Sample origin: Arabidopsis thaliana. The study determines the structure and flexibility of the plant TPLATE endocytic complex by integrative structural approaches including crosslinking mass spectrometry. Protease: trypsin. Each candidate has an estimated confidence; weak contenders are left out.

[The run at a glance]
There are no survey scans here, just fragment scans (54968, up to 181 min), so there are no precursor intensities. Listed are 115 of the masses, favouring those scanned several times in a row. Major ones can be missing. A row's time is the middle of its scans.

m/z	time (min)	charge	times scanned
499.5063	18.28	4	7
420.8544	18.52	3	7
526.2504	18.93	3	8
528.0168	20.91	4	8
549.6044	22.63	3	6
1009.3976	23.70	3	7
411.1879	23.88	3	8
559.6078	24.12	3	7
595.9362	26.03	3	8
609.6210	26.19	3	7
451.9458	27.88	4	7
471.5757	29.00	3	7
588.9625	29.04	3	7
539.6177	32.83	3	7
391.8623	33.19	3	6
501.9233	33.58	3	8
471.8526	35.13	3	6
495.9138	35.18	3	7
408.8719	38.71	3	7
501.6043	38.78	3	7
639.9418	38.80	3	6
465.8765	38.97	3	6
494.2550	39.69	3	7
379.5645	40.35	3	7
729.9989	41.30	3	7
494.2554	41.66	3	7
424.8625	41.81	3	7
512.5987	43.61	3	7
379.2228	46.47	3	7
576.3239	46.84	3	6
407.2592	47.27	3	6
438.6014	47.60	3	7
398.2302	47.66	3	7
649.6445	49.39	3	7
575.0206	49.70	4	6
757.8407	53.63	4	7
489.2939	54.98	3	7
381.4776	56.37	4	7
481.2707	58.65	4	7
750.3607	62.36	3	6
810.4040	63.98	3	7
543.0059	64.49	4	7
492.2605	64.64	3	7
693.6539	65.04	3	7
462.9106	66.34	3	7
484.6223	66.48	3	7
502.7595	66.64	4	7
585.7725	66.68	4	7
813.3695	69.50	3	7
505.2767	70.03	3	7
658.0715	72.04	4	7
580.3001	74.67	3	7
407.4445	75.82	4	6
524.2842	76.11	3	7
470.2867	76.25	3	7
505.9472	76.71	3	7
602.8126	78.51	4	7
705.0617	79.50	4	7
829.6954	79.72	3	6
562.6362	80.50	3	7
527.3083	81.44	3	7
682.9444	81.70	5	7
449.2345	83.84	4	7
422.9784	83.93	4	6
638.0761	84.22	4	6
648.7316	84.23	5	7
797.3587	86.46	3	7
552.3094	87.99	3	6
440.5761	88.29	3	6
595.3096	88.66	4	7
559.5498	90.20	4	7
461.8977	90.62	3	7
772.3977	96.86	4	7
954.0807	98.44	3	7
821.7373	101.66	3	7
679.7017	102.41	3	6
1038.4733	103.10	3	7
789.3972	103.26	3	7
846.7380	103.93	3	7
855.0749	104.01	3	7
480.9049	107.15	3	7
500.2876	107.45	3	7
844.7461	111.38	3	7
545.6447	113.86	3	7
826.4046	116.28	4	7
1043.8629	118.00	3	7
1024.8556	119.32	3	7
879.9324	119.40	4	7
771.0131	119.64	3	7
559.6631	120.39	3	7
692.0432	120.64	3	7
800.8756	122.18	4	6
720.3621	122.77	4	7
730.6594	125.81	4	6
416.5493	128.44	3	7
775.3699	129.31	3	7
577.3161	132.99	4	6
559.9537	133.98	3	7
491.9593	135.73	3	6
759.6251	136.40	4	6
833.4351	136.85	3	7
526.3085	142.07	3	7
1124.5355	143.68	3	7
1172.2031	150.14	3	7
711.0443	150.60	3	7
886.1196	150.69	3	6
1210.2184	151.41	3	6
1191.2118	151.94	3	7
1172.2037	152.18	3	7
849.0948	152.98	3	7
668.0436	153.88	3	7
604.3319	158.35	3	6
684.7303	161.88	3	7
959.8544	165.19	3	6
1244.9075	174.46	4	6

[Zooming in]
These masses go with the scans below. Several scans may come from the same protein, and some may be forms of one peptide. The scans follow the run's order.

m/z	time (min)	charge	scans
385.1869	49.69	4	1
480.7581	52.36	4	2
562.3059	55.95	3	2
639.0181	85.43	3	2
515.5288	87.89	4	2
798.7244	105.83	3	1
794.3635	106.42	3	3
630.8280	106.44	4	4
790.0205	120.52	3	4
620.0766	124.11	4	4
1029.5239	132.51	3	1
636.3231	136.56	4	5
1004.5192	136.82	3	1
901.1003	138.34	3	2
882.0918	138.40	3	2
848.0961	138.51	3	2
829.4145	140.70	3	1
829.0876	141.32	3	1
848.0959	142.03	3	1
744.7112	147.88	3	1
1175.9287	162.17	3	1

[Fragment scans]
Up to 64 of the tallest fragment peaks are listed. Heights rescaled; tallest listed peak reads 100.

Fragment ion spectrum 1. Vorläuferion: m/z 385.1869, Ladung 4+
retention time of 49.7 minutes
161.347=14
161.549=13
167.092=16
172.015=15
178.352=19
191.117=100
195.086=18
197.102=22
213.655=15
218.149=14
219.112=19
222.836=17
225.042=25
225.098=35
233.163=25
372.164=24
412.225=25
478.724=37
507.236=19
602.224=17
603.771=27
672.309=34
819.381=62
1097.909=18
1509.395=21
Peptide candidates:
#1 AFLYSHFMEGHAK (prob. 99%)
Assigned peaks:
161.347=14 ?
161.549=13 ?
167.092=16 GH-CO internal
172.015=15 ?
178.352=19 ?
191.117=100 a2
195.086=18 GH internal
197.102=22 SH-CO internal
213.655=15 ?
218.149=14 y2
219.112=19 b2
222.836=17 ?
225.042=25 ?
225.098=35 SH internal
233.163=25 ?
372.164=24 SHF internal
412.225=25 y4
478.724=37 y8²⁺
507.236=19 ?
602.224=17 ?
603.771=27 y10²⁺
672.309=34 y6
819.381=62 y7
1097.909=18 ?
1509.395=21 ?

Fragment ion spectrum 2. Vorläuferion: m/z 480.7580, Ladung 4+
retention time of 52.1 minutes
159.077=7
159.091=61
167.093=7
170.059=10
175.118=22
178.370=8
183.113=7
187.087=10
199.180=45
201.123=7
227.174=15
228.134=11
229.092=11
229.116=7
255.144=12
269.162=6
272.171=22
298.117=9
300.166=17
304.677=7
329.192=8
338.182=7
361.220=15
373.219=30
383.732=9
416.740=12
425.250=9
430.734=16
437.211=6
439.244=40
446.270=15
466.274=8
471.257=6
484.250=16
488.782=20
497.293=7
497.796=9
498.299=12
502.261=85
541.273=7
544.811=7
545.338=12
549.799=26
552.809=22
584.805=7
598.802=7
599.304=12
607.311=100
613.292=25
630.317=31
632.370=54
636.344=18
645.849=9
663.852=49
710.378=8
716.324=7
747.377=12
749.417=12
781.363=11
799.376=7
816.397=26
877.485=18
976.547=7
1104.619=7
Peptide candidates:
#1 KH(+57.02)EIALQVQWQETPR (prob. 45%)
#2 KHE(+57.02)IALQVQWQETPR (prob. 10%)
#3 (+57.02)-KHEIALQVQWQETPR (prob. 10%)
These differ only in where the modification sits.
Assigned peaks, assuming the first:
159.077=7 ?
159.091=61 Imm-W
167.093=7 ?
170.059=10 ?
175.118=22 y1
178.370=8 ?
183.113=7 ?
187.087=10 ?
199.180=45 ?
201.123=7 ?
227.174=15 ?
228.134=11 QV internal
229.092=11 ?
229.116=7 ?
255.144=12 y2-NH3
269.162=6 ?
272.171=22 y2
298.117=9 ?
300.166=17 ?
304.677=7 ?
329.192=8 ?
338.182=7 ?
361.220=15 ?
373.219=30 y3
383.732=9 ?
416.740=12 ?
425.250=9 ?
430.734=16 b7-NH3²⁺
437.211=6 H(+57.02)EI internal
439.244=40 b7²⁺
446.270=15 ?
466.274=8 ?
471.257=6 ?
484.250=16 y4-H2O
488.782=20 b8²⁺
497.293=7 ?
497.796=9 ?
498.299=12 ?
502.261=85 y4
541.273=7 ?
544.811=7 ?
545.338=12 ?
549.799=26 ?
552.809=22 b9²⁺
584.805=7 ?
598.802=7 ?
599.304=12 ?
607.311=100 ?
613.292=25 y5-NH3
630.317=31 y5
632.370=54 ?
636.344=18 b5
645.849=9 b10²⁺
663.852=49 ?
710.378=8 ?
716.324=7 ?
747.377=12 ?
749.417=12 ?
781.363=11 ?
799.376=7 y6-NH3
816.397=26 y6
877.485=18 b7
976.547=7 b8
1104.619=7 b9

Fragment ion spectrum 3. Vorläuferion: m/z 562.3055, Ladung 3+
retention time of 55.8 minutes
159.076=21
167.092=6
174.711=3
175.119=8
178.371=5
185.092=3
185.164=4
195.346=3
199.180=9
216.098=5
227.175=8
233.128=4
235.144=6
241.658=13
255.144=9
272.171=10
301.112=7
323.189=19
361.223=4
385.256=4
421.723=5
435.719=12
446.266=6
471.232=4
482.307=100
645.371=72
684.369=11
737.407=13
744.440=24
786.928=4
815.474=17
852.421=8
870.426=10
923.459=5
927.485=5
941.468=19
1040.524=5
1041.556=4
Peptide candidates:
#1 ILSQQGGE(+57.02)AVYPLPR (prob. 55%)
#2 (+57.02)-ILSQQGGEAVYPLPR (prob. 15%)
These differ only in where the modification sits.
Assigned peaks, assuming the first:
159.076=21 ?
167.092=6 ?
174.711=3 ?
175.119=8 y1
178.371=5 ?
185.092=3 ?
185.164=4 ?
195.346=3 ?
199.180=9 a2
216.098=5 SQ internal
227.175=8 b2
233.128=4 ?
235.144=6 ?
241.658=13 y4²⁺
255.144=9 y2-NH3
272.171=10 y2
301.112=7 GGE(+57.02) internal
323.189=19 y5²⁺
361.223=4 ?
385.256=4 y3
421.723=5 ?
435.719=12 ?
446.266=6 ?
471.232=4 ?
482.307=100 y4
645.371=72 y5
684.369=11 b7
737.407=13 ?
744.440=24 y6
786.928=4 ?
815.474=17 y7
852.421=8 b8-H2O
870.426=10 b8
923.459=5 b9-H2O
927.485=5 ?
941.468=19 b9
1040.524=5 ?
1041.556=4 ?

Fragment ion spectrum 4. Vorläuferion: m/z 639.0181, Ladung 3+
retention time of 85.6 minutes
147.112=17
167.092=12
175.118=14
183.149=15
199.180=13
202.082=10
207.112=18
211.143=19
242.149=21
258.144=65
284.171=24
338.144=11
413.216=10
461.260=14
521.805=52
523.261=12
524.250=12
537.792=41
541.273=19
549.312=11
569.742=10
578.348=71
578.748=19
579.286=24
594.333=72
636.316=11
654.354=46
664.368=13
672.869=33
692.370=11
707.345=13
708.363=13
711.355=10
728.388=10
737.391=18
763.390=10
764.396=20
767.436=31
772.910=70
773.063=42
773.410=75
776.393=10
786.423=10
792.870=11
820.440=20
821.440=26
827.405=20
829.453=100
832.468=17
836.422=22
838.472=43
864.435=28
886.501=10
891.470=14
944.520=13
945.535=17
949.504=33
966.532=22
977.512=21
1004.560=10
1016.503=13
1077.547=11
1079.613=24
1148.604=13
Peptide candidates:
#1 SGILAEHQLQALLQEHK (prob. 99%)
Assigned peaks:
147.112=17 y1
167.092=12 ?
175.118=14 ?
183.149=15 ?
199.180=13 ?
202.082=10 ?
207.112=18 y3²⁺
211.143=19 ?
242.149=21 QL internal
258.144=65 b3
284.171=24 y2
338.144=11 AEH internal
413.216=10 y3
461.260=14 ?
521.805=52 ?
523.261=12 y4-H2O
524.250=12 y4-NH3
537.792=41 ?
541.273=19 y4
549.312=11 ?
569.742=10 ?
578.348=71 ?
578.748=19 ?
579.286=24 ?
594.333=72 ?
636.316=11 ?
654.354=46 y5
664.368=13 ?
672.869=33 y11²⁺
692.370=11 ?
707.345=13 ?
708.363=13 b7
711.355=10 ?
728.388=10 y12-H2O²⁺
737.391=18 y12²⁺
763.390=10 ?
764.396=20 y13-NH3²⁺
767.436=31 y6
772.910=70 y13²⁺
773.063=42 ?
773.410=75 y13²⁺ M+1
776.393=10 ?
786.423=10 ?
792.870=11 ?
820.440=20 y14-H2O²⁺
821.440=26 y7-NH3
827.405=20 ?
829.453=100 y14²⁺
832.468=17 ?
836.422=22 b8
838.472=43 y7
864.435=28 ?
886.501=10 ?
891.470=14 ?
944.520=13 ?
945.535=17 ?
949.504=33 b9
966.532=22 y8
977.512=21 ?
1004.560=10 ?
1016.503=13 ?
1077.547=11 ?
1079.613=24 y9
1148.604=13 b11

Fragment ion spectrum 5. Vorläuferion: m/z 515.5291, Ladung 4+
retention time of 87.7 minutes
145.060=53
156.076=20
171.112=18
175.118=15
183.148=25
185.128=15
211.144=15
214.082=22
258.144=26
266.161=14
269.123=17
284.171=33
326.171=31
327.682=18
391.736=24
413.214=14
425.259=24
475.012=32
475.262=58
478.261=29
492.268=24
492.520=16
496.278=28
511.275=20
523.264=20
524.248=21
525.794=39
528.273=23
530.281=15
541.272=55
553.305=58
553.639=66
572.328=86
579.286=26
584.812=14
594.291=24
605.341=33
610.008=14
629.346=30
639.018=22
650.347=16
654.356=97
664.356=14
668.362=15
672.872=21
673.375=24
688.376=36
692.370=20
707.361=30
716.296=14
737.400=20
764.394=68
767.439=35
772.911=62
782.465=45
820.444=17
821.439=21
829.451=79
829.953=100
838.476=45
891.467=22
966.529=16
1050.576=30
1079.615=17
Compared with scan 4, the neutral mass is about 144.05 Da heavier. Recurring here: that scan's y6, y7, y8, y9, y11²⁺, y12²⁺, y13²⁺ and y14²⁺.
Peptide candidates:
#1 GSSGILAEHQLQALLQEHK (prob. 99%)
Assigned peaks:
145.060=53 b2
156.076=20 ?
171.112=18 GI internal
175.118=15 ?
183.148=25 ?
185.128=15 LA internal
211.144=15 ?
214.082=22 b3-H2O
258.144=26 SGI internal
266.161=14 y2-H2O
269.123=17 ?
284.171=33 y2
326.171=31 ?
327.682=18 y5²⁺
391.736=24 ?
413.214=14 y3
425.259=24 ?
475.012=32 ?
475.262=58 y8-NH3²⁺
478.261=29 ?
492.268=24 ?
492.520=16 ?
496.278=28 ?
511.275=20 precursor-NH3⁴⁺
523.264=20 y4-H2O
524.248=21 y4-NH3
525.794=39 ?
528.273=23 ?
530.281=15 ?
541.272=55 y4
553.305=58 y14³⁺
553.639=66 y14³⁺ M+1
572.328=86 ?
579.286=26 ?
584.812=14 ?
594.291=24 ?
605.341=33 ?
610.008=14 y16³⁺
629.346=30 ?
639.018=22 y17³⁺
650.347=16 ?
654.356=97 y5
664.356=14 y11-NH3²⁺
668.362=15 ?
672.872=21 y11²⁺
673.375=24 y11²⁺ M+1
688.376=36 ?
692.370=20 ?
707.361=30 ?
716.296=14 ?
737.400=20 y12²⁺
764.394=68 y13-NH3²⁺
767.439=35 y6
772.911=62 y13²⁺
782.465=45 ?
820.444=17 y14-H2O²⁺
821.439=21 ?
829.451=79 y14²⁺
829.953=100 y14²⁺ M+1
838.476=45 y7
891.467=22 ?
966.529=16 y8
1050.576=30 ?
1079.615=17 y9

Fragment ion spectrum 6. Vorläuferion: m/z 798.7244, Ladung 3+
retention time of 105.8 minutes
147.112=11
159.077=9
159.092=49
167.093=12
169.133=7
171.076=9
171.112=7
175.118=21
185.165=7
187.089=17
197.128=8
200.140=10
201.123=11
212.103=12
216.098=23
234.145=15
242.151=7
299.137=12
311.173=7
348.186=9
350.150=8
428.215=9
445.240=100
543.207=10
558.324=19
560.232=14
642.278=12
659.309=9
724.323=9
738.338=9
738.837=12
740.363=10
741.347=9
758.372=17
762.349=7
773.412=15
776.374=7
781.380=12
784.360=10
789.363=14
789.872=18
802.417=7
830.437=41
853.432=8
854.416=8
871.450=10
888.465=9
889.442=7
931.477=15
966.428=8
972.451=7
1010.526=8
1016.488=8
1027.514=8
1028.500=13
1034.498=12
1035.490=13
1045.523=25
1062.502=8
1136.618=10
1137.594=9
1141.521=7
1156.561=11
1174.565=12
Peptide candidates:
#1 SGATNEVVLYWENTGSQLPNSK (prob. 99%)
Assigned peaks:
147.112=11 y1
159.077=9 TG internal
159.092=49 Imm-W
167.093=12 ?
169.133=7 ?
171.076=9 ?
171.112=7 ?
175.118=21 ?
185.165=7 ?
187.089=17 ?
197.128=8 ?
200.140=10 ?
201.123=11 ?
212.103=12 PN internal
216.098=23 b3
234.145=15 y2
242.151=7 QL internal
299.137=12 b4-H2O
311.173=7 ?
348.186=9 y3
350.150=8 YW internal
428.215=9 y4-NH3
445.240=100 y4
543.207=10 b6-NH3
558.324=19 y5
560.232=14 b6
642.278=12 b7-NH3
659.309=9 b7
724.323=9 ?
738.338=9 ?
738.837=12 ?
740.363=10 b8-H2O
741.347=9 b8-NH3
758.372=17 b8
762.349=7 y13²⁺
773.412=15 y7
776.374=7 ?
781.380=12 ?
784.360=10 ?
789.363=14 ?
789.872=18 ?
802.417=7 ?
830.437=41 y8
853.432=8 b9-H2O
854.416=8 b9-NH3
871.450=10 b9
888.465=9 ?
889.442=7 ?
931.477=15 y9
966.428=8 ?
972.451=7 ?
1010.526=8 ?
1016.488=8 b10-H2O
1027.514=8 y10-H2O
1028.500=13 y10-NH3
1034.498=12 b10
1035.490=13 ?
1045.523=25 y10
1062.502=8 ?
1136.618=10 ?
1137.594=9 ?
1141.521=7 ?
1156.561=11 y11-H2O
1174.565=12 y11

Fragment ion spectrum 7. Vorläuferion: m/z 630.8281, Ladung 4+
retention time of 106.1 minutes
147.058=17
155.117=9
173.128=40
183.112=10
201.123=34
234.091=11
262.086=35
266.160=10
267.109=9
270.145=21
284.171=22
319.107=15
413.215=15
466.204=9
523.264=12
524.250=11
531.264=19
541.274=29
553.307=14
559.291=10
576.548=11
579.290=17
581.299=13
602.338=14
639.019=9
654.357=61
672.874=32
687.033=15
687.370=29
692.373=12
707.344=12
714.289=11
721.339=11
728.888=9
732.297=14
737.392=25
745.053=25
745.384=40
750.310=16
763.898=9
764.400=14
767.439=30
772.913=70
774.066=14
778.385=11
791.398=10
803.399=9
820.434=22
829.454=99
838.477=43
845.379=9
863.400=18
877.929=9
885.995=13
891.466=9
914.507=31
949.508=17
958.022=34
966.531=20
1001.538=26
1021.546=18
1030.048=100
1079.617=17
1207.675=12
Peptide candidates: no reliable match

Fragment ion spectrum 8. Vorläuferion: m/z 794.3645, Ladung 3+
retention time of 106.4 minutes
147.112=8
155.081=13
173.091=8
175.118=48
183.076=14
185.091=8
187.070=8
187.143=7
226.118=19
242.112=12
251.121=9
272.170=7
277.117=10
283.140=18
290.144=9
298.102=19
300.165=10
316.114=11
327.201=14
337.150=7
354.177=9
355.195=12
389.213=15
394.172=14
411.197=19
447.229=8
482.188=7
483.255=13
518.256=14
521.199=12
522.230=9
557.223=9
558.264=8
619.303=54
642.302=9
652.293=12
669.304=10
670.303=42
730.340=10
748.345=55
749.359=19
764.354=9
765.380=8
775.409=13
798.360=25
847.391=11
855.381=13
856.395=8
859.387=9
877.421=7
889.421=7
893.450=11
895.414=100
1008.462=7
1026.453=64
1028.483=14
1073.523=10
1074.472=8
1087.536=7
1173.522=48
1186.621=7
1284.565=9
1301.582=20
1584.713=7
Peptide candidates:
#1 EADPSGIQGPQQFMFETEVDR (prob. 99%)
Assigned peaks:
147.112=8 ?
155.081=13 GP internal
173.091=8 a2
175.118=48 y1
183.076=14 b2-H2O
185.091=8 PS internal
187.070=8 AD internal
187.143=7 ?
226.118=19 PQ internal
242.112=12 PSG internal
251.121=9 y4-NH3²⁺
272.170=7 ?
277.117=10 FE internal
283.140=18 QGP internal
290.144=9 y2
298.102=19 b3-H2O
300.165=10 ?
316.114=11 b3
327.201=14 ?
337.150=7 ?
354.177=9 PQQ internal
355.195=12 PSGI internal
389.213=15 y3
394.172=14 ?
411.197=19 QGPQ internal
447.229=8 ?
482.188=7 b5-H2O
483.255=13 PSGIQ internal
518.256=14 y4
521.199=12 ?
522.230=9 ?
557.223=9 b6
558.264=8 ?
619.303=54 y5
642.302=9 ?
652.293=12 b7-H2O
669.304=10 ?
670.303=42 b7
730.340=10 y6-H2O
748.345=55 y6
749.359=19 ?
764.354=9 ?
765.380=8 ?
775.409=13 ?
798.360=25 b8
847.391=11 y14-H2O²⁺
855.381=13 b9
856.395=8 y14²⁺
859.387=9 ?
877.421=7 ?
889.421=7 ?
893.450=11 ?
895.414=100 y7
1008.462=7 ?
1026.453=64 y8
1028.483=14 ?
1073.523=10 ?
1074.472=8 ?
1087.536=7 ?
1173.522=48 y9
1186.621=7 ?
1284.565=9 ?
1301.582=20 y10
1584.713=7 ?

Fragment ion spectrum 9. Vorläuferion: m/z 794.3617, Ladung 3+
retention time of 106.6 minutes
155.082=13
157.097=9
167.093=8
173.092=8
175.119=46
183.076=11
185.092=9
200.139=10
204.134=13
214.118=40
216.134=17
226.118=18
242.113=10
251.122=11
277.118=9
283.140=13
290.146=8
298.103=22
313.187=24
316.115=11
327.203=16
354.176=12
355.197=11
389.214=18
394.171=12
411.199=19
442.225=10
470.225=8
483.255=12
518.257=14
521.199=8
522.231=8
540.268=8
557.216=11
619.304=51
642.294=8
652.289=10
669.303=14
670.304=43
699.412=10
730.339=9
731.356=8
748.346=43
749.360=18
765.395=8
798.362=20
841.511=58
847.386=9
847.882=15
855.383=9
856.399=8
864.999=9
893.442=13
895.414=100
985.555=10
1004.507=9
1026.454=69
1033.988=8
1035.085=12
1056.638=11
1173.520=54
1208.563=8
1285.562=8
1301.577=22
Same precursor as scan 8 and at about the same time. The peaks in common include scan 8's y3, y4, y5, y6, y7, y8, y9 and y10.
Peptide candidates:
#1 EADPSGIQGPQQFMFETEVDR (prob. 99%)
Assigned peaks:
155.082=13 GP internal
157.097=9 PS-CO internal
167.093=8 ?
173.092=8 a2
175.119=46 y1
183.076=11 b2-H2O
185.092=9 PS internal
200.139=10 ?
204.134=13 ?
214.118=40 ?
216.134=17 ?
226.118=18 PQ internal
242.113=10 PSG internal
251.122=11 y4-NH3²⁺
277.118=9 FE internal
283.140=13 QGP internal
290.146=8 y2
298.103=22 b3-H2O
313.187=24 ?
316.115=11 b3
327.203=16 ?
354.176=12 PQQ internal
355.197=11 PSGI internal
389.214=18 y3
394.171=12 ?
411.199=19 QGPQ internal
442.225=10 ?
470.225=8 ?
483.255=12 PSGIQ internal
518.257=14 y4
521.199=8 ?
522.231=8 ?
540.268=8 ?
557.216=11 b6
619.304=51 y5
642.294=8 y10-H2O²⁺
652.289=10 b7-H2O
669.303=14 ?
670.304=43 b7
699.412=10 ?
730.339=9 y6-H2O
731.356=8 ?
748.346=43 y6
749.360=18 ?
765.395=8 ?
798.362=20 b8
841.511=58 ?
847.386=9 y14-H2O²⁺
847.882=15 y14-NH3²⁺
855.383=9 b9
856.399=8 ?
864.999=9 ?
893.442=13 ?
895.414=100 y7
985.555=10 ?
1004.507=9 ?
1026.454=69 y8
1033.988=8 ?
1035.085=12 ?
1056.638=11 ?
1173.520=54 y9
1208.563=8 b12
1285.562=8 ?
1301.577=22 y10

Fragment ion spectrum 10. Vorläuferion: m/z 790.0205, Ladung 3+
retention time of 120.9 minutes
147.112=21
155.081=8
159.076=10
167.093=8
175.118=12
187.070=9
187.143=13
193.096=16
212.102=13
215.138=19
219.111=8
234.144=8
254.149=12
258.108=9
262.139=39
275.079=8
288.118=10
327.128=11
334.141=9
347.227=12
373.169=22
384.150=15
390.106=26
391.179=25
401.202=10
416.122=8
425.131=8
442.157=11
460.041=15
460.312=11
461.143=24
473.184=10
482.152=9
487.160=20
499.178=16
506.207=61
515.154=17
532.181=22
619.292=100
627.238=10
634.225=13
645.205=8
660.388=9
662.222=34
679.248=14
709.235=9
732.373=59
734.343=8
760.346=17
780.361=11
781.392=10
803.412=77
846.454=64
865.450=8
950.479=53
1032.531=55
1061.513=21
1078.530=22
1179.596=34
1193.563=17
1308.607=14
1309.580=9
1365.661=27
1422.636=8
Peptide candidates:
#1 (+57.02)-GC(+57.02)DAAFIGPNDDQFAILDEDK (prob. 80%)
Assigned peaks:
147.112=21 y1
155.081=8 GP internal
159.076=10 DA-CO internal
167.093=8 ?
175.118=12 ?
187.070=9 DA internal
187.143=13 ?
193.096=16 ?
212.102=13 PN internal
215.138=19 ?
219.111=8 AF internal
234.144=8 ?
254.149=12 ?
258.108=9 DAA internal
262.139=39 y2
275.079=8 b2
288.118=10 ?
327.128=11 PND internal
334.141=9 ?
347.227=12 ?
373.169=22 y3-H2O
384.150=15 GPND internal
390.106=26 b3
391.179=25 y3
401.202=10 ?
416.122=8 ?
425.131=8 ?
442.157=11 PNDD internal
460.041=15 ?
460.312=11 ?
461.143=24 b4
473.184=10 LDED internal
482.152=9 ?
487.160=20 ?
499.178=16 ?
506.207=61 y4
515.154=17 ?
532.181=22 b5
619.292=100 y5
627.238=10 ?
634.225=13 ?
645.205=8 ?
660.388=9 ?
662.222=34 ?
679.248=14 b6
709.235=9 ?
732.373=59 y6
734.343=8 ?
760.346=17 y13²⁺
780.361=11 ?
781.392=10 ?
803.412=77 y7
846.454=64 ?
865.450=8 ?
950.479=53 y8
1032.531=55 ?
1061.513=21 y9-NH3
1078.530=22 y9
1179.596=34 ?
1193.563=17 y10
1308.607=14 ?
1309.580=9 ?
1365.661=27 ?
1422.636=8 y12

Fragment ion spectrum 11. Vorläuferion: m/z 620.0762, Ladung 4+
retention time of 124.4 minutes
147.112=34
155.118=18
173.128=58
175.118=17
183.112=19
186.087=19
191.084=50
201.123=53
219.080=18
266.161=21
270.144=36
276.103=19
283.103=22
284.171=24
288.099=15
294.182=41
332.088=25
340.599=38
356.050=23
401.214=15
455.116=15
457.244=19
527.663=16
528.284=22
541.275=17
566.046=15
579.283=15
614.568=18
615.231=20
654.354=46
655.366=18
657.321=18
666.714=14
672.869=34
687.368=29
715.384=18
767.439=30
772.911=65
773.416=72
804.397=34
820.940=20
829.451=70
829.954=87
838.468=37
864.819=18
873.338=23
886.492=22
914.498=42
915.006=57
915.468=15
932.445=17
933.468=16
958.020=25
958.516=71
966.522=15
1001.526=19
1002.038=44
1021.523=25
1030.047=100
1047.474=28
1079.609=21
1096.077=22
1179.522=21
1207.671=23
Against scan 5, this peptide measures about 418.19 Da heavier. Shared peaks include scan 5's y5, y6, y7, y8, y9, y11²⁺, y13²⁺ and y14²⁺.
Peptide candidates:
#1 LSSMGSSGILAEHQLQALLQEHK (prob. 99%)
Assigned peaks:
147.112=34 y1
155.118=18 ?
173.128=58 a2
175.118=17 ?
183.112=19 b2-H2O
186.087=19 ?
191.084=50 SM-CO internal
201.123=53 b2
219.080=18 SM internal
266.161=21 y2-H2O
270.144=36 b3-H2O
276.103=19 ?
283.103=22 ?
284.171=24 y2
288.099=15 ?
294.182=41 ?
332.088=25 ?
340.599=38 ?
356.050=23 ?
401.214=15 ?
455.116=15 ?
457.244=19 ?
527.663=16 ?
528.284=22 ?
541.275=17 y4
566.046=15 ?
579.283=15 ?
614.568=18 ?
615.231=20 ?
654.354=46 y5
655.366=18 ?
657.321=18 ?
666.714=14 ?
672.869=34 y11²⁺
687.368=29 ?
715.384=18 ?
767.439=30 y6
772.911=65 y13²⁺
773.416=72 y13²⁺ M+1
804.397=34 ?
820.940=20 y14-NH3²⁺
829.451=70 y14²⁺
829.954=87 y14²⁺ M+1
838.468=37 y7
864.819=18 ?
873.338=23 ?
886.492=22 ?
914.498=42 y16²⁺
915.006=57 y16²⁺ M+1
915.468=15 b10-H2O
932.445=17 ?
933.468=16 b10
958.020=25 y17²⁺
958.516=71 ?
966.522=15 y8
1001.526=19 y18²⁺
1002.038=44 ?
1021.523=25 y19-NH3²⁺
1030.047=100 y19²⁺
1047.474=28 ?
1079.609=21 y9
1096.077=22 ?
1179.522=21 ?
1207.671=23 y10

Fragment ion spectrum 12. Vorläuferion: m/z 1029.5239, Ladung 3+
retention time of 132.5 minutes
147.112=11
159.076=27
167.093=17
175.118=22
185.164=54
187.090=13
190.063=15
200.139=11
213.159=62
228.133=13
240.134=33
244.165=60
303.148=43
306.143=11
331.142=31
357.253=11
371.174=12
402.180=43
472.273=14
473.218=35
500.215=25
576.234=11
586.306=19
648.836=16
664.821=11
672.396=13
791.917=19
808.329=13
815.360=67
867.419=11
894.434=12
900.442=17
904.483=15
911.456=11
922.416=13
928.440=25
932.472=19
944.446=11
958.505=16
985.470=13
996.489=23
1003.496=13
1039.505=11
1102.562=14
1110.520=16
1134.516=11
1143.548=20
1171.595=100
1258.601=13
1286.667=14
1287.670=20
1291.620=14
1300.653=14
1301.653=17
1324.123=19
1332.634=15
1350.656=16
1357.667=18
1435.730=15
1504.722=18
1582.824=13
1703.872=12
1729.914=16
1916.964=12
Peptide candidates:
#1 VIINPNRPSTQTNFFE(+57.02)PAAMESIDIPK (prob. 90%)
Assigned peaks:
147.112=11 y1
159.076=27 ?
167.093=17 ?
175.118=22 ?
185.164=54 a2
187.090=13 ?
190.063=15 ?
200.139=11 ?
213.159=62 b2
228.133=13 y4-NH3²⁺
240.134=33 PAA internal
244.165=60 y2
303.148=43 ?
306.143=11 ?
331.142=31 ?
357.253=11 y3
371.174=12 PAAM internal
402.180=43 ?
472.273=14 y4
473.218=35 ?
500.215=25 PAAME internal
576.234=11 ?
586.306=19 y11²⁺
648.836=16 ?
664.821=11 ?
672.396=13 y6
791.917=19 b14²⁺
808.329=13 ?
815.360=67 ?
867.419=11 ?
894.434=12 ?
900.442=17 ?
904.483=15 ?
911.456=11 ?
922.416=13 ?
928.440=25 ?
932.472=19 y8
944.446=11 ?
958.505=16 b16²⁺
985.470=13 ?
996.489=23 ?
1003.496=13 y9
1039.505=11 y18-H2O²⁺
1102.562=14 ?
1110.520=16 ?
1134.516=11 ?
1143.548=20 b20²⁺
1171.595=100 y11
1258.601=13 ?
1286.667=14 ?
1287.670=20 ?
1291.620=14 ?
1300.653=14 ?
1301.653=17 ?
1324.123=19 y23²⁺
1332.634=15 ?
1350.656=16 ?
1357.667=18 y12
1435.730=15 ?
1504.722=18 y13
1582.824=13 b14
1703.872=12 ?
1729.914=16 b15
1916.964=12 ?

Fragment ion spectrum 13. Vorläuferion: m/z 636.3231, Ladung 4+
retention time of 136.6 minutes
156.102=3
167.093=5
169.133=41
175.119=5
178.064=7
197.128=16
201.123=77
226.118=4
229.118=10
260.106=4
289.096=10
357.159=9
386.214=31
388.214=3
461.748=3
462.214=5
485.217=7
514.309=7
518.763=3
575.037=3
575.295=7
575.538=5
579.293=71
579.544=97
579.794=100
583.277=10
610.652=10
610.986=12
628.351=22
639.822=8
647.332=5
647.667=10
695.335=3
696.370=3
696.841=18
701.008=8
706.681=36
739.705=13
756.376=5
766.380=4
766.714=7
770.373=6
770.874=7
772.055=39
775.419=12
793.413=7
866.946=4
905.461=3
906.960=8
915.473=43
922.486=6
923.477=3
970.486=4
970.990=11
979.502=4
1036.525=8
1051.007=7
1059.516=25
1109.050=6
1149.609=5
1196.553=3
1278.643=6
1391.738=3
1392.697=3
Peptide candidates:
#1 DIPVC(+57.02)QPFH(+57.02)LELNFFNKPNR (prob. 90%)
Assigned peaks:
156.102=3 ?
167.093=5 ?
169.133=41 PV-CO internal
175.119=5 y1
178.064=7 ?
197.128=16 PV internal
201.123=77 a2
226.118=4 QP internal
229.118=10 b2
260.106=4 VC(+57.02) internal
289.096=10 C(+57.02)Q internal
357.159=9 PVC(+57.02) internal
386.214=31 y3
388.214=3 y6²⁺
461.748=3 y7²⁺
462.214=5 ?
485.217=7 PVC(+57.02)Q internal
514.309=7 y4
518.763=3 y8²⁺
575.037=3 ?
575.295=7 ?
575.538=5 ?
579.293=71 y18⁴⁺
579.544=97 y18⁴⁺ M+1
579.794=100 y18⁴⁺ M+2
583.277=10 ?
610.652=10 y14³⁺
610.986=12 y14³⁺ M+1
628.351=22 y5
639.822=8 ?
647.332=5 ?
647.667=10 ?
695.335=3 ?
696.370=3 y11²⁺
696.841=18 ?
701.008=8 ?
706.681=36 y16³⁺
739.705=13 y17³⁺
756.376=5 ?
766.380=4 ?
766.714=7 ?
770.373=6 ?
770.874=7 ?
772.055=39 y18³⁺
775.419=12 y6
793.413=7 y12²⁺
866.946=4 y13²⁺
905.461=3 y7-NH3
906.960=8 y14-NH3²⁺
915.473=43 y14²⁺
922.486=6 y7
923.477=3 ?
970.486=4 ?
970.990=11 y15-NH3²⁺
979.502=4 y15²⁺
1036.525=8 y8
1051.007=7 y16-NH3²⁺
1059.516=25 y16²⁺
1109.050=6 y17²⁺
1149.609=5 y9
1196.553=3 ?
1278.643=6 y10
1391.738=3 y11
1392.697=3 ?

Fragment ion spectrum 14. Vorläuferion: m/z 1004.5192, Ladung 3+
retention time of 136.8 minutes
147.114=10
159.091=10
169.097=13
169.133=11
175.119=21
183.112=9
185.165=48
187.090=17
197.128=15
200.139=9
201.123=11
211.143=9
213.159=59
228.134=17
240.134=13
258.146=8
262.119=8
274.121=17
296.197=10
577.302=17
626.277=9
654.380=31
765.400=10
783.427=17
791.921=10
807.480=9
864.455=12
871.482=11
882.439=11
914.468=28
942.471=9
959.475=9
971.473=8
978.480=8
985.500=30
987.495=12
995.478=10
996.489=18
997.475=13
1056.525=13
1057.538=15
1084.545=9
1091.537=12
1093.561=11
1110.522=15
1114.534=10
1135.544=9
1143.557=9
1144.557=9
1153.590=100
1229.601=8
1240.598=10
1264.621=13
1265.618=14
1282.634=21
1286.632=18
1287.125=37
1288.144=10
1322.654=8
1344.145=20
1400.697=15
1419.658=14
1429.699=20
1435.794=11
Peptide candidates:
#1 VIINPNRPSTQTNFFEPAAMESID(-18.01)IPK (prob. 25%)
#2 VIINPNRPSTQTNFFEPAAMES(-18.01)IDIPK (prob. 10%)
These differ only in where the modification sits.
Assigned peaks, assuming the first:
147.114=10 y1
159.091=10 ?
169.097=13 PA internal
169.133=11 ?
175.119=21 ?
183.112=9 SI-H2O internal
185.165=48 a2
187.090=17 ?
197.128=15 ?
200.139=9 IN-CO internal
201.123=11 SI internal
211.143=9 IP internal
213.159=59 b2
228.134=17 IN internal
240.134=13 PAA internal
258.146=8 ?
262.119=8 NF internal
274.121=17 AAM internal
296.197=10 ?
577.302=17 y11²⁺
626.277=9 ?
654.380=31 y6
765.400=10 ?
783.427=17 y7
791.921=10 b14²⁺
807.480=9 b7
864.455=12 ?
871.482=11 ?
882.439=11 ?
914.468=28 y8
942.471=9 ?
959.475=9 ?
971.473=8 ?
978.480=8 ?
985.500=30 y9
987.495=12 ?
995.478=10 ?
996.489=18 ?
997.475=13 ?
1056.525=13 y10
1057.538=15 ?
1084.545=9 ?
1091.537=12 ?
1093.561=11 ?
1110.522=15 ?
1114.534=10 ?
1135.544=9 ?
1143.557=9 ?
1144.557=9 ?
1153.590=100 y11
1229.601=8 y22-NH3²⁺
1240.598=10 ?
1264.621=13 y12-H2O
1265.618=14 y12-NH3
1282.634=21 y12
1286.632=18 y23²⁺
1287.125=37 y23²⁺ M+1
1288.144=10 ?
1322.654=8 ?
1344.145=20 ?
1400.697=15 ?
1419.658=14 ?
1429.699=20 y13
1435.794=11 ?

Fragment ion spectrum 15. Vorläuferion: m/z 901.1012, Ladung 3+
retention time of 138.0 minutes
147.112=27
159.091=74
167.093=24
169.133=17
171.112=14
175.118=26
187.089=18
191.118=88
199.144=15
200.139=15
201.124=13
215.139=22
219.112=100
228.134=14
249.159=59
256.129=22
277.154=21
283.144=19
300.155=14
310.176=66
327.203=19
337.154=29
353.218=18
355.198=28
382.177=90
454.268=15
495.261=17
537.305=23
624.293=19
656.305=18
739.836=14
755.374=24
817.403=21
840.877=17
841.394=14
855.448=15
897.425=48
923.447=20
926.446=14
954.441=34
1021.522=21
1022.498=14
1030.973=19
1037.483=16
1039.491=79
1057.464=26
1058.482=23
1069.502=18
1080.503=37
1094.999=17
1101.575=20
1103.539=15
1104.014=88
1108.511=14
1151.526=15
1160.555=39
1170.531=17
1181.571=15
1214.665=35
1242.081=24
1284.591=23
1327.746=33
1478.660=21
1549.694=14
Peptide candidates:
#1 AFYIEGLNLMAH(+57.02)NLC(+57.02)SGTDNIYK (prob. 90%)
Assigned peaks:
147.112=27 y1
159.091=74 ?
167.093=24 ?
169.133=17 ?
171.112=14 GL internal
175.118=26 ?
187.089=18 ?
191.118=88 a2
199.144=15 ?
200.139=15 LN-CO internal
201.124=13 ?
215.139=22 ?
219.112=100 b2
228.134=14 LN internal
249.159=59 YI-CO internal
256.129=22 ?
277.154=21 YI internal
283.144=19 ?
300.155=14 IEG internal
310.176=66 y2
327.203=19 ?
337.154=29 ?
353.218=18 ?
355.198=28 ?
382.177=90 b3
454.268=15 ?
495.261=17 b4
537.305=23 y4
624.293=19 b5
656.305=18 ?
739.836=14 y12²⁺
755.374=24 ?
817.403=21 ?
840.877=17 y14²⁺
841.394=14 ?
855.448=15 ?
897.425=48 y8
923.447=20 ?
926.446=14 ?
954.441=34 y16²⁺
1021.522=21 b9
1022.498=14 ?
1030.973=19 y18-NH3²⁺
1037.483=16 ?
1039.491=79 y18²⁺
1057.464=26 y9
1058.482=23 ?
1069.502=18 ?
1080.503=37 ?
1094.999=17 y19-H2O²⁺
1101.575=20 ?
1103.539=15 ?
1104.014=88 y19²⁺
1108.511=14 ?
1151.526=15 ?
1160.555=39 y20²⁺
1170.531=17 y10
1181.571=15 ?
1214.665=35 ?
1242.081=24 y21²⁺
1284.591=23 y11
1327.746=33 ?
1478.660=21 y12
1549.694=14 y13

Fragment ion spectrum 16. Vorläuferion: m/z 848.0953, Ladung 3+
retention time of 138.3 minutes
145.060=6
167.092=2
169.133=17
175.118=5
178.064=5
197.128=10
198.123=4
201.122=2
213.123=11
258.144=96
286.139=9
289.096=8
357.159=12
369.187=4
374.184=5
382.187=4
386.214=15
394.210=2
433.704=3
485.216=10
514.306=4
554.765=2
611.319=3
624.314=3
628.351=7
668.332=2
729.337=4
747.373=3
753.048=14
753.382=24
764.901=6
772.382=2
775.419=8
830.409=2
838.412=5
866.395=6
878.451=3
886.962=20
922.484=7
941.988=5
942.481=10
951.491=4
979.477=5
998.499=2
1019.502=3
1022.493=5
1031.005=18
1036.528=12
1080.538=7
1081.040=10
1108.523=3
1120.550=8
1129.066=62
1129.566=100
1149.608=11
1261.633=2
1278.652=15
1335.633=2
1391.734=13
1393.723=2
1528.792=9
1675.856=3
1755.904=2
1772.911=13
Same neutral mass as scan 13, at another charge, but 2 min later. A modification may sit on another residue here, which would move the fragments between the two sites. Shared peaks include scan 13's y4, y5, y6, y7, y8, y9, y10 and y11.
Peptide candidates:
#1 (+57.02)-DIPVC(+57.02)QPFHLELNFFNKPNR (prob. 60%)
#2 D(+57.02)IPVC(+57.02)QPFHLELNFFNKPNR (prob. 10%)
These differ only in where the modification sits.
Assigned peaks, assuming the first:
145.060=6 a1
167.092=2 ?
169.133=17 PV-CO internal
175.118=5 y1
178.064=5 ?
197.128=10 PV internal
198.123=4 ?
201.122=2 ?
213.123=11 ?
258.144=96 a2
286.139=9 b2
289.096=8 C(+57.02)Q internal
357.159=12 PVC(+57.02) internal
369.187=4 y3-NH3
374.184=5 ?
382.187=4 PFH internal
386.214=15 y3
394.210=2 ?
433.704=3 ?
485.216=10 PVC(+57.02)Q internal
514.306=4 y4
554.765=2 ?
611.319=3 y5-NH3
624.314=3 PFHLE internal
628.351=7 y5
668.332=2 ?
729.337=4 PVC(+57.02)QPF internal
747.373=3 ?
753.048=14 y18³⁺
753.382=24 y18³⁺ M+1
764.901=6 y12²⁺
772.382=2 ?
775.419=8 y6
830.409=2 ?
838.412=5 ?
866.395=6 ?
878.451=3 y14-NH3²⁺
886.962=20 y14²⁺
922.484=7 y7
941.988=5 y15-H2O²⁺
942.481=10 y15-NH3²⁺
951.491=4 ?
979.477=5 ?
998.499=2 ?
1019.502=3 y8-NH3
1022.493=5 y16-NH3²⁺
1031.005=18 y16²⁺
1036.528=12 y8
1080.538=7 y17²⁺
1081.040=10 y17²⁺ M+1
1108.523=3 ?
1120.550=8 y18-NH3²⁺
1129.066=62 y18²⁺
1129.566=100 y18²⁺ M+1
1149.608=11 y9
1261.633=2 y10-NH3
1278.652=15 y10
1335.633=2 ?
1391.734=13 y11
1393.723=2 ?
1528.792=9 y12
1675.856=3 y13
1755.904=2 y14-NH3
1772.911=13 y14

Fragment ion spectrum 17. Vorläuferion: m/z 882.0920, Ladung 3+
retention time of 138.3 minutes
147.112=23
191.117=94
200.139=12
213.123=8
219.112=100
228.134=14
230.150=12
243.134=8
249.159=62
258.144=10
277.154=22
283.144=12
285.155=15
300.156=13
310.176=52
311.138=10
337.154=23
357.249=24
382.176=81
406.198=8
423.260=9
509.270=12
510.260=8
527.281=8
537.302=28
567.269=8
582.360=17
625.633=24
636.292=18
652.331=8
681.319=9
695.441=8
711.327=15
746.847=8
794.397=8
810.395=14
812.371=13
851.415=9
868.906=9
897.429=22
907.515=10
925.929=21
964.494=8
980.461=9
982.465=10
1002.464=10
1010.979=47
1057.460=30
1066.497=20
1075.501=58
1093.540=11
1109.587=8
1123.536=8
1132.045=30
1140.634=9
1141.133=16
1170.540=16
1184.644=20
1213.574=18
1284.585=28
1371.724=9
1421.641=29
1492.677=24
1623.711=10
Compared with scan 15, this peptide measures about 57.03 Da lighter. Recurring here: scan 15's b3, y1, y2, y4, y8, y9, y10 and y11. Moved by the same mass, divided by the ion's charge: scan 15's y12 to 1421.641, y12²⁺ to 711.327, y13 to 1492.677, y14²⁺ to 812.371, y16²⁺ to 925.929.
Peptide candidates:
#1 AFYIEGLNLMAHNLC(+57.02)SGTDNIYK (prob. 99%)
Assigned peaks:
147.112=23 y1
191.117=94 a2
200.139=12 LN-CO internal
213.123=8 ?
219.112=100 b2
228.134=14 LN internal
230.150=12 ?
243.134=8 IE internal
249.159=62 YI-CO internal
258.144=10 ?
277.154=22 YI internal
283.144=12 FY-CO internal
285.155=15 GLN internal
300.156=13 IEG internal
310.176=52 y2
311.138=10 FY internal
337.154=23 ?
357.249=24 ?
382.176=81 b3
406.198=8 YIE internal
423.260=9 y3
509.270=12 ?
510.260=8 ?
527.281=8 ?
537.302=28 y4
567.269=8 ?
582.360=17 ?
625.633=24 ?
636.292=18 ?
652.331=8 y5
681.319=9 b6
695.441=8 ?
711.327=15 y12²⁺
746.847=8 y13²⁺
794.397=8 ?
810.395=14 y7
812.371=13 y14²⁺
851.415=9 ?
868.906=9 y15²⁺
897.429=22 y8
907.515=10 ?
925.929=21 y16²⁺
964.494=8 ?
980.461=9 ?
982.465=10 y17²⁺
1002.464=10 y18-NH3²⁺
1010.979=47 y18²⁺
1057.460=30 y9
1066.497=20 y19-H2O²⁺
1075.501=58 y19²⁺
1093.540=11 ?
1109.587=8 ?
1123.536=8 y20-NH3²⁺
1132.045=30 y20²⁺
1140.634=9 ?
1141.133=16 ?
1170.540=16 y10
1184.644=20 ?
1213.574=18 y21²⁺
1284.585=28 y11
1371.724=9 ?
1421.641=29 y12
1492.677=24 y13
1623.711=10 y14

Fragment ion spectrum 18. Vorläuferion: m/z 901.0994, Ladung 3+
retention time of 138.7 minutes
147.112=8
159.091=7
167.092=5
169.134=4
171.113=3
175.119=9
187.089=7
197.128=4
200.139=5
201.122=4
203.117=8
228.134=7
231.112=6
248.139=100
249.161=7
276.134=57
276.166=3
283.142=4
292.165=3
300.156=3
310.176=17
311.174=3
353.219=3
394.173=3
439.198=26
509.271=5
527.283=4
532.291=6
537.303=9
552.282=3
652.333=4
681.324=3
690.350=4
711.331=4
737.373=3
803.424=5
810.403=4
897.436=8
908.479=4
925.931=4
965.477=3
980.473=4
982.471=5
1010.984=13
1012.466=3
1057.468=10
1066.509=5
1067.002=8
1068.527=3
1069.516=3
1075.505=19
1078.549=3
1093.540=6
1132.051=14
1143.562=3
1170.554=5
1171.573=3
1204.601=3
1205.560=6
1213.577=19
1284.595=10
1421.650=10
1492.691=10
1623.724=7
Same precursor as scan 15. A modification may sit on another residue here, which would move the fragments between the two sites. Recurring here: scan 15's y1, y2, y4, y8, y9, y10 and y11.
Peptide candidates:
#1 (+57.02)-AFYIEGLNLMAHNLC(+57.02)SGTDNIYK (prob. 70%)
Assigned peaks:
147.112=8 y1
159.091=7 ?
167.092=5 ?
169.134=4 ?
171.113=3 GL internal
175.119=9 ?
187.089=7 ?
197.128=4 ?
200.139=5 LN-CO internal
201.122=4 ?
203.117=8 ?
228.134=7 LN internal
231.112=6 ?
248.139=100 a2
249.161=7 ?
276.134=57 b2
276.166=3 ?
283.142=4 ?
292.165=3 y2-H2O
300.156=3 IEG internal
310.176=17 y2
311.174=3 ?
353.219=3 ?
394.173=3 ?
439.198=26 b3
509.271=5 ?
527.283=4 ?
532.291=6 ?
537.303=9 y4
552.282=3 b4
652.333=4 y5
681.324=3 b5
690.350=4 ?
711.331=4 y12²⁺
737.373=3 ?
803.424=5 ?
810.403=4 y7
897.436=8 y8
908.479=4 ?
925.931=4 y16²⁺
965.477=3 b8
980.473=4 ?
982.471=5 y17²⁺
1010.984=13 y18²⁺
1012.466=3 ?
1057.468=10 y9
1066.509=5 y19-H2O²⁺
1067.002=8 y19-NH3²⁺
1068.527=3 ?
1069.516=3 ?
1075.505=19 y19²⁺
1078.549=3 b9
1093.540=6 ?
1132.051=14 y20²⁺
1143.562=3 ?
1170.554=5 y10
1171.573=3 ?
1204.601=3 ?
1205.560=6 ?
1213.577=19 y21²⁺
1284.595=10 y11
1421.650=10 y12
1492.691=10 y13
1623.724=7 y14

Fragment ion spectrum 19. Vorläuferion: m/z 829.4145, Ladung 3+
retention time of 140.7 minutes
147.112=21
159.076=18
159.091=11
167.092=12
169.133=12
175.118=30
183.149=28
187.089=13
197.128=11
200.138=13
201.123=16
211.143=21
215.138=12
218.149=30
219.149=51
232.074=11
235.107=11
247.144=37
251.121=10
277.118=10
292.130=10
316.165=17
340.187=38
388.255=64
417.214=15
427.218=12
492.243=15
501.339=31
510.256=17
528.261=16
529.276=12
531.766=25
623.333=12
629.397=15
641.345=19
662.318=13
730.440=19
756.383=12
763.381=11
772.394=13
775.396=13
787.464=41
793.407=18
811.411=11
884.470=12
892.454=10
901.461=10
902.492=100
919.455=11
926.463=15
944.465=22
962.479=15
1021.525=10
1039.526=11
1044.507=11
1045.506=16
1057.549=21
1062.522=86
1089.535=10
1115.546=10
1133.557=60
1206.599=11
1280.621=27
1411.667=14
Peptide candidates:
#1 VFSTPIESTLMFAC(+57.02)N(+0.98)GTQIGLAK (prob. 99%)
Assigned peaks:
147.112=21 y1
159.076=18 GT internal
159.091=11 ?
167.092=12 ?
169.133=12 ?
175.118=30 ?
183.149=28 PI-CO internal
187.089=13 ?
197.128=11 TL-H2O internal
200.138=13 y2-H2O
201.123=16 y2-NH3
211.143=21 PI internal
215.138=12 TL internal
218.149=30 y2
219.149=51 a2
232.074=11 AC(+57.02) internal
235.107=11 FS internal
247.144=37 b2
251.121=10 ?
277.118=10 ?
292.130=10 ?
316.165=17 b3-H2O
340.187=38 PIE internal
388.255=64 y4
417.214=15 b4-H2O
427.218=12 PIES internal
492.243=15 ?
501.339=31 y5
510.256=17 ?
528.261=16 PIEST internal
529.276=12 ?
531.766=25 y10²⁺
623.333=12 ?
629.397=15 y6
641.345=19 PIESTL internal
662.318=13 ?
730.440=19 y7
756.383=12 ?
763.381=11 ?
772.394=13 ?
775.396=13 ?
787.464=41 y8
793.407=18 ?
811.411=11 ?
884.470=12 ?
892.454=10 ?
901.461=10 ?
902.492=100 y9
919.455=11 ?
926.463=15 ?
944.465=22 b9-H2O
962.479=15 b9
1021.525=10 ?
1039.526=11 ?
1044.507=11 y10-H2O
1045.506=16 ?
1057.549=21 b10-H2O
1062.522=86 y10
1089.535=10 ?
1115.546=10 y11-H2O
1133.557=60 y11
1206.599=11 b11
1280.621=27 y12
1411.667=14 y13

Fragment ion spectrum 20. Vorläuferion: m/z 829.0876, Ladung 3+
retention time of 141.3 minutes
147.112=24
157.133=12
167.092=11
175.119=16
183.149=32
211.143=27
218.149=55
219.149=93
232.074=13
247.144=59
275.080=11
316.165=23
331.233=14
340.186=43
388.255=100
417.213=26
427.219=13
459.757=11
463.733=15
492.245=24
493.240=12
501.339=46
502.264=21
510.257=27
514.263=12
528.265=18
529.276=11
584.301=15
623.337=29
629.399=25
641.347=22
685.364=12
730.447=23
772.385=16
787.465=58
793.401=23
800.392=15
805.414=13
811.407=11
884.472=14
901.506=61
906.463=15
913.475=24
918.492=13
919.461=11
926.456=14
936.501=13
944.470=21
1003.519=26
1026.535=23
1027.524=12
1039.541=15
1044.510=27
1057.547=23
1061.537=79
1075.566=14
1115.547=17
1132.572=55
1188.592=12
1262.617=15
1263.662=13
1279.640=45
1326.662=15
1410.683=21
Compared with scan 19, the neutral mass is about 0.98 Da lighter. Shared peaks include that scan's b2, y1, y2, y4, y5, y6, y7 and y8. Moved by the same mass: that scan's y9 to 901.506, y10 to 1061.537, y11 to 1132.572, y12 to 1279.640, y13 to 1410.683.
Peptide candidates:
#1 VFSTPIESTLMFAC(+57.02)NGTQIGLAK (prob. 99%)
Assigned peaks:
147.112=24 y1
157.133=12 ?
167.092=11 ?
175.119=16 ?
183.149=32 PI-CO internal
211.143=27 PI internal
218.149=55 y2
219.149=93 a2
232.074=13 AC(+57.02) internal
247.144=59 b2
275.080=11 C(+57.02)N internal
316.165=23 b3-H2O
331.233=14 y3
340.186=43 PIE internal
388.255=100 y4
417.213=26 b4-H2O
427.219=13 PIES internal
459.757=11 ?
463.733=15 ?
492.245=24 ?
493.240=12 ?
501.339=46 y5
502.264=21 ?
510.257=27 ?
514.263=12 b5-H2O
528.265=18 PIEST internal
529.276=11 ?
584.301=15 ?
623.337=29 ?
629.399=25 y6
641.347=22 PIESTL internal
685.364=12 ?
730.447=23 y7
772.385=16 ?
787.465=58 y8
793.401=23 ?
800.392=15 ?
805.414=13 ?
811.407=11 ?
884.472=14 ?
901.506=61 y9
906.463=15 ?
913.475=24 ?
918.492=13 ?
919.461=11 ?
926.456=14 ?
936.501=13 ?
944.470=21 b9-H2O
1003.519=26 ?
1026.535=23 ?
1027.524=12 ?
1039.541=15 ?
1044.510=27 y10-NH3
1057.547=23 b10-H2O
1061.537=79 y10
1075.566=14 b10
1115.547=17 y11-NH3
1132.572=55 y11
1188.592=12 b11-H2O
1262.617=15 y12-NH3
1263.662=13 ?
1279.640=45 y12
1326.662=15 ?
1410.683=21 y13

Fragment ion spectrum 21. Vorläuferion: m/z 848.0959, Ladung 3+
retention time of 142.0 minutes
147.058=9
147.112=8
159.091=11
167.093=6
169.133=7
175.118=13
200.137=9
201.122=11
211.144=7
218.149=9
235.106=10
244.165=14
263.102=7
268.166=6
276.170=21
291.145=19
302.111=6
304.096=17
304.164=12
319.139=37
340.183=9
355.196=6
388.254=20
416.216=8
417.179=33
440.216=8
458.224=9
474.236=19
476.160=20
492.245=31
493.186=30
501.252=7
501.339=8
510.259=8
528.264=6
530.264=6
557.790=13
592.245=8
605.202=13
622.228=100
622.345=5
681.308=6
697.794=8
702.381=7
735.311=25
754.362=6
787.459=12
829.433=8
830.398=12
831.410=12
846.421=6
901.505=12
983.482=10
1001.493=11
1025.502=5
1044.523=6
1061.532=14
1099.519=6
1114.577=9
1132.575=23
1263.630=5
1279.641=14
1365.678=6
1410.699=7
Compared with scan 20, the neutral mass is about 57.02 Da heavier. Recurring here: scan 20's y1, y2, y4, y5, y8, y9, y10 and y12. Moved by the same mass: that scan's b2 to 304.164, b10 to 1132.575.
Peptide candidates:
#1 (+57.02)-VFSTPIESTLMFAC(+57.02)NGTQIGLAK (prob. 70%)
Assigned peaks:
147.058=9 ?
147.112=8 y1
159.091=11 ?
167.093=6 ?
169.133=7 ?
175.118=13 ?
200.137=9 y2-H2O
201.122=11 y2-NH3
211.144=7 ?
218.149=9 y2
235.106=10 ?
244.165=14 ?
263.102=7 ?
268.166=6 ?
276.170=21 a2
291.145=19 ?
302.111=6 ?
304.096=17 ?
304.164=12 b2
319.139=37 ?
340.183=9 PIE internal
355.196=6 ?
388.254=20 y4
416.216=8 ?
417.179=33 ?
440.216=8 ?
458.224=9 ?
474.236=19 b4-H2O
476.160=20 ?
492.245=31 b4
493.186=30 FAC(+57.02)N internal
501.252=7 ?
501.339=8 y5
510.259=8 ?
528.264=6 PIEST internal
530.264=6 ?
557.790=13 y11-H2O²⁺
592.245=8 ?
605.202=13 ?
622.228=100 ?
622.345=5 ?
681.308=6 ?
697.794=8 ?
702.381=7 b6
735.311=25 ?
754.362=6 ?
787.459=12 y8
829.433=8 ?
830.398=12 ?
831.410=12 b7
846.421=6 ?
901.505=12 y9
983.482=10 ?
1001.493=11 b9-H2O
1025.502=5 ?
1044.523=6 y10-NH3
1061.532=14 y10
1099.519=6 ?
1114.577=9 b10-H2O
1132.575=23 b10
1263.630=5 b11
1279.641=14 y12
1365.678=6 ?
1410.699=7 b12

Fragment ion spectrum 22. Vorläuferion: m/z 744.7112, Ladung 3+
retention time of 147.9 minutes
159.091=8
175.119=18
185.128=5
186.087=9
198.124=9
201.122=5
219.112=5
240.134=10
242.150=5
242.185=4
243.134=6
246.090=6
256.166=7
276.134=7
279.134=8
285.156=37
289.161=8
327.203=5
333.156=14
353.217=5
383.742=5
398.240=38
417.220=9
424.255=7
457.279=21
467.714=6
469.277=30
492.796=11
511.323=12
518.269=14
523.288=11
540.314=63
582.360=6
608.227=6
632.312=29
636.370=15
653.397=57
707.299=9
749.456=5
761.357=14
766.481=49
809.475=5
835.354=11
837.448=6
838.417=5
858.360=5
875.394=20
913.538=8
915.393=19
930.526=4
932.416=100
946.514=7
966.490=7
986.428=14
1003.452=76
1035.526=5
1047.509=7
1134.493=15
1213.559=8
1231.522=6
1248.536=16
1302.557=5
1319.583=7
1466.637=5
Peptide candidates:
#1 (+57.02)-LNLAALIFANMAGNENTQNR (prob. 70%)
Assigned peaks:
159.091=8 ?
175.119=18 y1
185.128=5 LA internal
186.087=9 AN internal
198.124=9 ?
201.122=5 ?
219.112=5 FA internal
240.134=10 ?
242.150=5 ?
242.185=4 ?
243.134=6 ?
246.090=6 NM internal
256.166=7 LAA internal
276.134=7 ?
279.134=8 ?
285.156=37 b2
289.161=8 y2
327.203=5 ?
333.156=14 FAN internal
353.217=5 ?
383.742=5 ?
398.240=38 b3
417.220=9 y3
424.255=7 ?
457.279=21 ?
467.714=6 ?
469.277=30 b4
492.796=11 ?
511.323=12 ?
518.269=14 y4
523.288=11 b5-NH3
540.314=63 b5
582.360=6 ?
608.227=6 ?
632.312=29 y5
636.370=15 b6-NH3
653.397=57 b6
707.299=9 ?
749.456=5 b7-NH3
761.357=14 y6
766.481=49 b7
809.475=5 ?
835.354=11 ?
837.448=6 ?
838.417=5 ?
858.360=5 ?
875.394=20 y7
913.538=8 ?
915.393=19 y8-NH3
930.526=4 ?
932.416=100 y8
946.514=7 ?
966.490=7 ?
986.428=14 y9-NH3
1003.452=76 y9
1035.526=5 ?
1047.509=7 ?
1134.493=15 y10
1213.559=8 ?
1231.522=6 ?
1248.536=16 y11
1302.557=5 y12-NH3
1319.583=7 y12
1466.637=5 y13

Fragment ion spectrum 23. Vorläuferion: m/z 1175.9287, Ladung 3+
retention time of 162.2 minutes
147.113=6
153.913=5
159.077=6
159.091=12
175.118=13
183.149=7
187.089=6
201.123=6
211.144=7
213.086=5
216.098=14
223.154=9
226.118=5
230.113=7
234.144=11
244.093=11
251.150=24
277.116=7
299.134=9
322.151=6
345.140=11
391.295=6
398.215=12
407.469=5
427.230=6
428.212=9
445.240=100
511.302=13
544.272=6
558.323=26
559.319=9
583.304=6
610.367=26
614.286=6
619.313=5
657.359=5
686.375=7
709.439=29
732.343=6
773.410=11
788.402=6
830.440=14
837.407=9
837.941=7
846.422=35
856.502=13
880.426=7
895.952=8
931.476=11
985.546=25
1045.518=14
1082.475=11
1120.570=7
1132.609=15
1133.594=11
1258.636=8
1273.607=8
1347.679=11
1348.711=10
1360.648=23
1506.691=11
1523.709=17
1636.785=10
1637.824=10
Compared with scan 6, the neutral mass is about 1131.61 Da heavier. Recurring here: that scan's y1, y2, y4, y5, y7, y8, y9 and y10.
Peptide candidates:
#1 HLFLVVFEFSGATNEVVLYWENTGSQLPNSK (prob. 99%)
Assigned peaks:
147.113=6 y1
153.913=5 ?
159.077=6 TG internal
159.091=12 Imm-W
175.118=13 ?
183.149=7 LP-CO internal
187.089=6 ?
201.123=6 ?
211.144=7 LP internal
213.086=5 ?
216.098=14 TN internal
223.154=9 a2
226.118=5 ?
230.113=7 GAT internal
234.144=11 y2
244.093=11 NE internal
251.150=24 b2
277.116=7 FE internal
299.134=9 PNS internal
322.151=6 ?
345.140=11 TNE internal
391.295=6 ?
398.215=12 b3
407.469=5 ?
427.230=6 y4-H2O
428.212=9 y4-NH3
445.240=100 y4
511.302=13 b4
544.272=6 ?
558.323=26 y5
559.319=9 ?
583.304=6 ?
610.367=26 b5
614.286=6 ?
619.313=5 ?
657.359=5 ?
686.375=7 y6
709.439=29 b6
732.343=6 ?
773.410=11 y7
788.402=6 ?
830.440=14 y8
837.407=9 b15-H2O²⁺
837.941=7 ?
846.422=35 b15²⁺
856.502=13 b7
880.426=7 ?
895.952=8 b16²⁺
931.476=11 y9
985.546=25 b8
1045.518=14 y10
1082.475=11 ?
1120.570=7 ?
1132.609=15 b9
1133.594=11 ?
1258.636=8 b11-H2O
1273.607=8 ?
1347.679=11 b12
1348.711=10 ?
1360.648=23 y12
1506.691=11 y13-NH3
1523.709=17 y13
1636.785=10 y14
1637.824=10 b29-H2O²⁺

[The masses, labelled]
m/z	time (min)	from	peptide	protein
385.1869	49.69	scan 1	AFLYSHFMEGHAK	Transducin/WD40 repeat-like superfamily protein (A0A654FHP1)
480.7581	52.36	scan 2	KH(+57.02)EIALQVQWQETPR (only a guess)	Transducin/WD40 repeat-like superfamily protein (A0A654FHP1), if the peptide is right
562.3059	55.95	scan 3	ILSQQGGE(+57.02)AVYPLPR (uncertain)	Transducin/WD40 repeat-like superfamily protein (A0A654FHP1), if the peptide is right
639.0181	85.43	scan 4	SGILAEHQLQALLQEHK	Transducin/WD40 repeat-like superfamily protein (A0A654FHP1)
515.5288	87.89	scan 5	GSSGILAEHQLQALLQEHK	Transducin/WD40 repeat-like superfamily protein (A0A654FHP1)
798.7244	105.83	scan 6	SGATNEVVLYWENTGSQLPNSK	Transducin/WD40 repeat-like superfamily protein (A0A654FHP1)
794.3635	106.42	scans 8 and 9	EADPSGIQGPQQFMFETEVDR	Transducin/WD40 repeat-like superfamily protein (A0A654FHP1)
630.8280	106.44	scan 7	unlabelled	-
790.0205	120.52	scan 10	(+57.02)-GC(+57.02)DAAFIGPNDDQFAILDEDK (uncertain)	Transducin/WD40 repeat-like superfamily protein (A0A654FHP1), if the peptide is right
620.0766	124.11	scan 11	LSSMGSSGILAEHQLQALLQEHK	Transducin/WD40 repeat-like superfamily protein (A0A654FHP1)
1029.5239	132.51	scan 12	VIINPNRPSTQTNFFE(+57.02)PAAMESIDIPK	Transducin/WD40 repeat-like superfamily protein (A0A654FHP1)
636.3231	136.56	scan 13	DIPVC(+57.02)QPFH(+57.02)LELNFFNKPNR	Transducin/WD40 repeat-like superfamily protein (A0A654FHP1)
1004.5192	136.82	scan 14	VIINPNRPSTQTNFFEPAAMESID(-18.01)IPK (only a guess)	Transducin/WD40 repeat-like superfamily protein (A0A654FHP1), if the peptide is right
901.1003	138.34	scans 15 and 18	AFYIEGLNLMAH(+57.02)NLC(+57.02)SGTDNIYK	Transducin/WD40 repeat-like superfamily protein (A0A654FHP1)
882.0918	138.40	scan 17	AFYIEGLNLMAHNLC(+57.02)SGTDNIYK	Transducin/WD40 repeat-like superfamily protein (A0A654FHP1)
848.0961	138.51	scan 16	(+57.02)-DIPVC(+57.02)QPFHLELNFFNKPNR (uncertain)	Transducin/WD40 repeat-like superfamily protein (A0A654FHP1), if the peptide is right
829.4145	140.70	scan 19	VFSTPIESTLMFAC(+57.02)N(+0.98)GTQIGLAK	Transducin/WD40 repeat-like superfamily protein (A0A654FHP1)
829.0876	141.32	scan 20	VFSTPIESTLMFAC(+57.02)NGTQIGLAK	Transducin/WD40 repeat-like superfamily protein (A0A654FHP1)
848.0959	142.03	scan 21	(+57.02)-VFSTPIESTLMFAC(+57.02)NGTQIGLAK (uncertain)	Transducin/WD40 repeat-like superfamily protein (A0A654FHP1), if the peptide is right
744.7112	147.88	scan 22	(+57.02)-LNLAALIFANMAGNENTQNR (uncertain)	Transducin/WD40 repeat-like superfamily protein (A0A654FHP1), if the peptide is right
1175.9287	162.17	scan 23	HLFLVVFEFSGATNEVVLYWENTGSQLPNSK	Transducin/WD40 repeat-like superfamily protein (A0A654FHP1)

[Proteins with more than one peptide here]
- Scans 1, 4, 5, 6, 8, 9, 11, 12, 13, 15, 17, 19, 20 and 23: 11 peptides of Transducin/WD40 repeat-like superfamily protein (AN1_LOCUS15418, A0A654FHP1). These scans cover residues 277-303, 377-399, 413-425, 446-465, 473-495, 519-549 and 605-648 of its 1584 residues. Scans 2, 3, 10, 14, 16, 18, 21 and 22 may belong here too.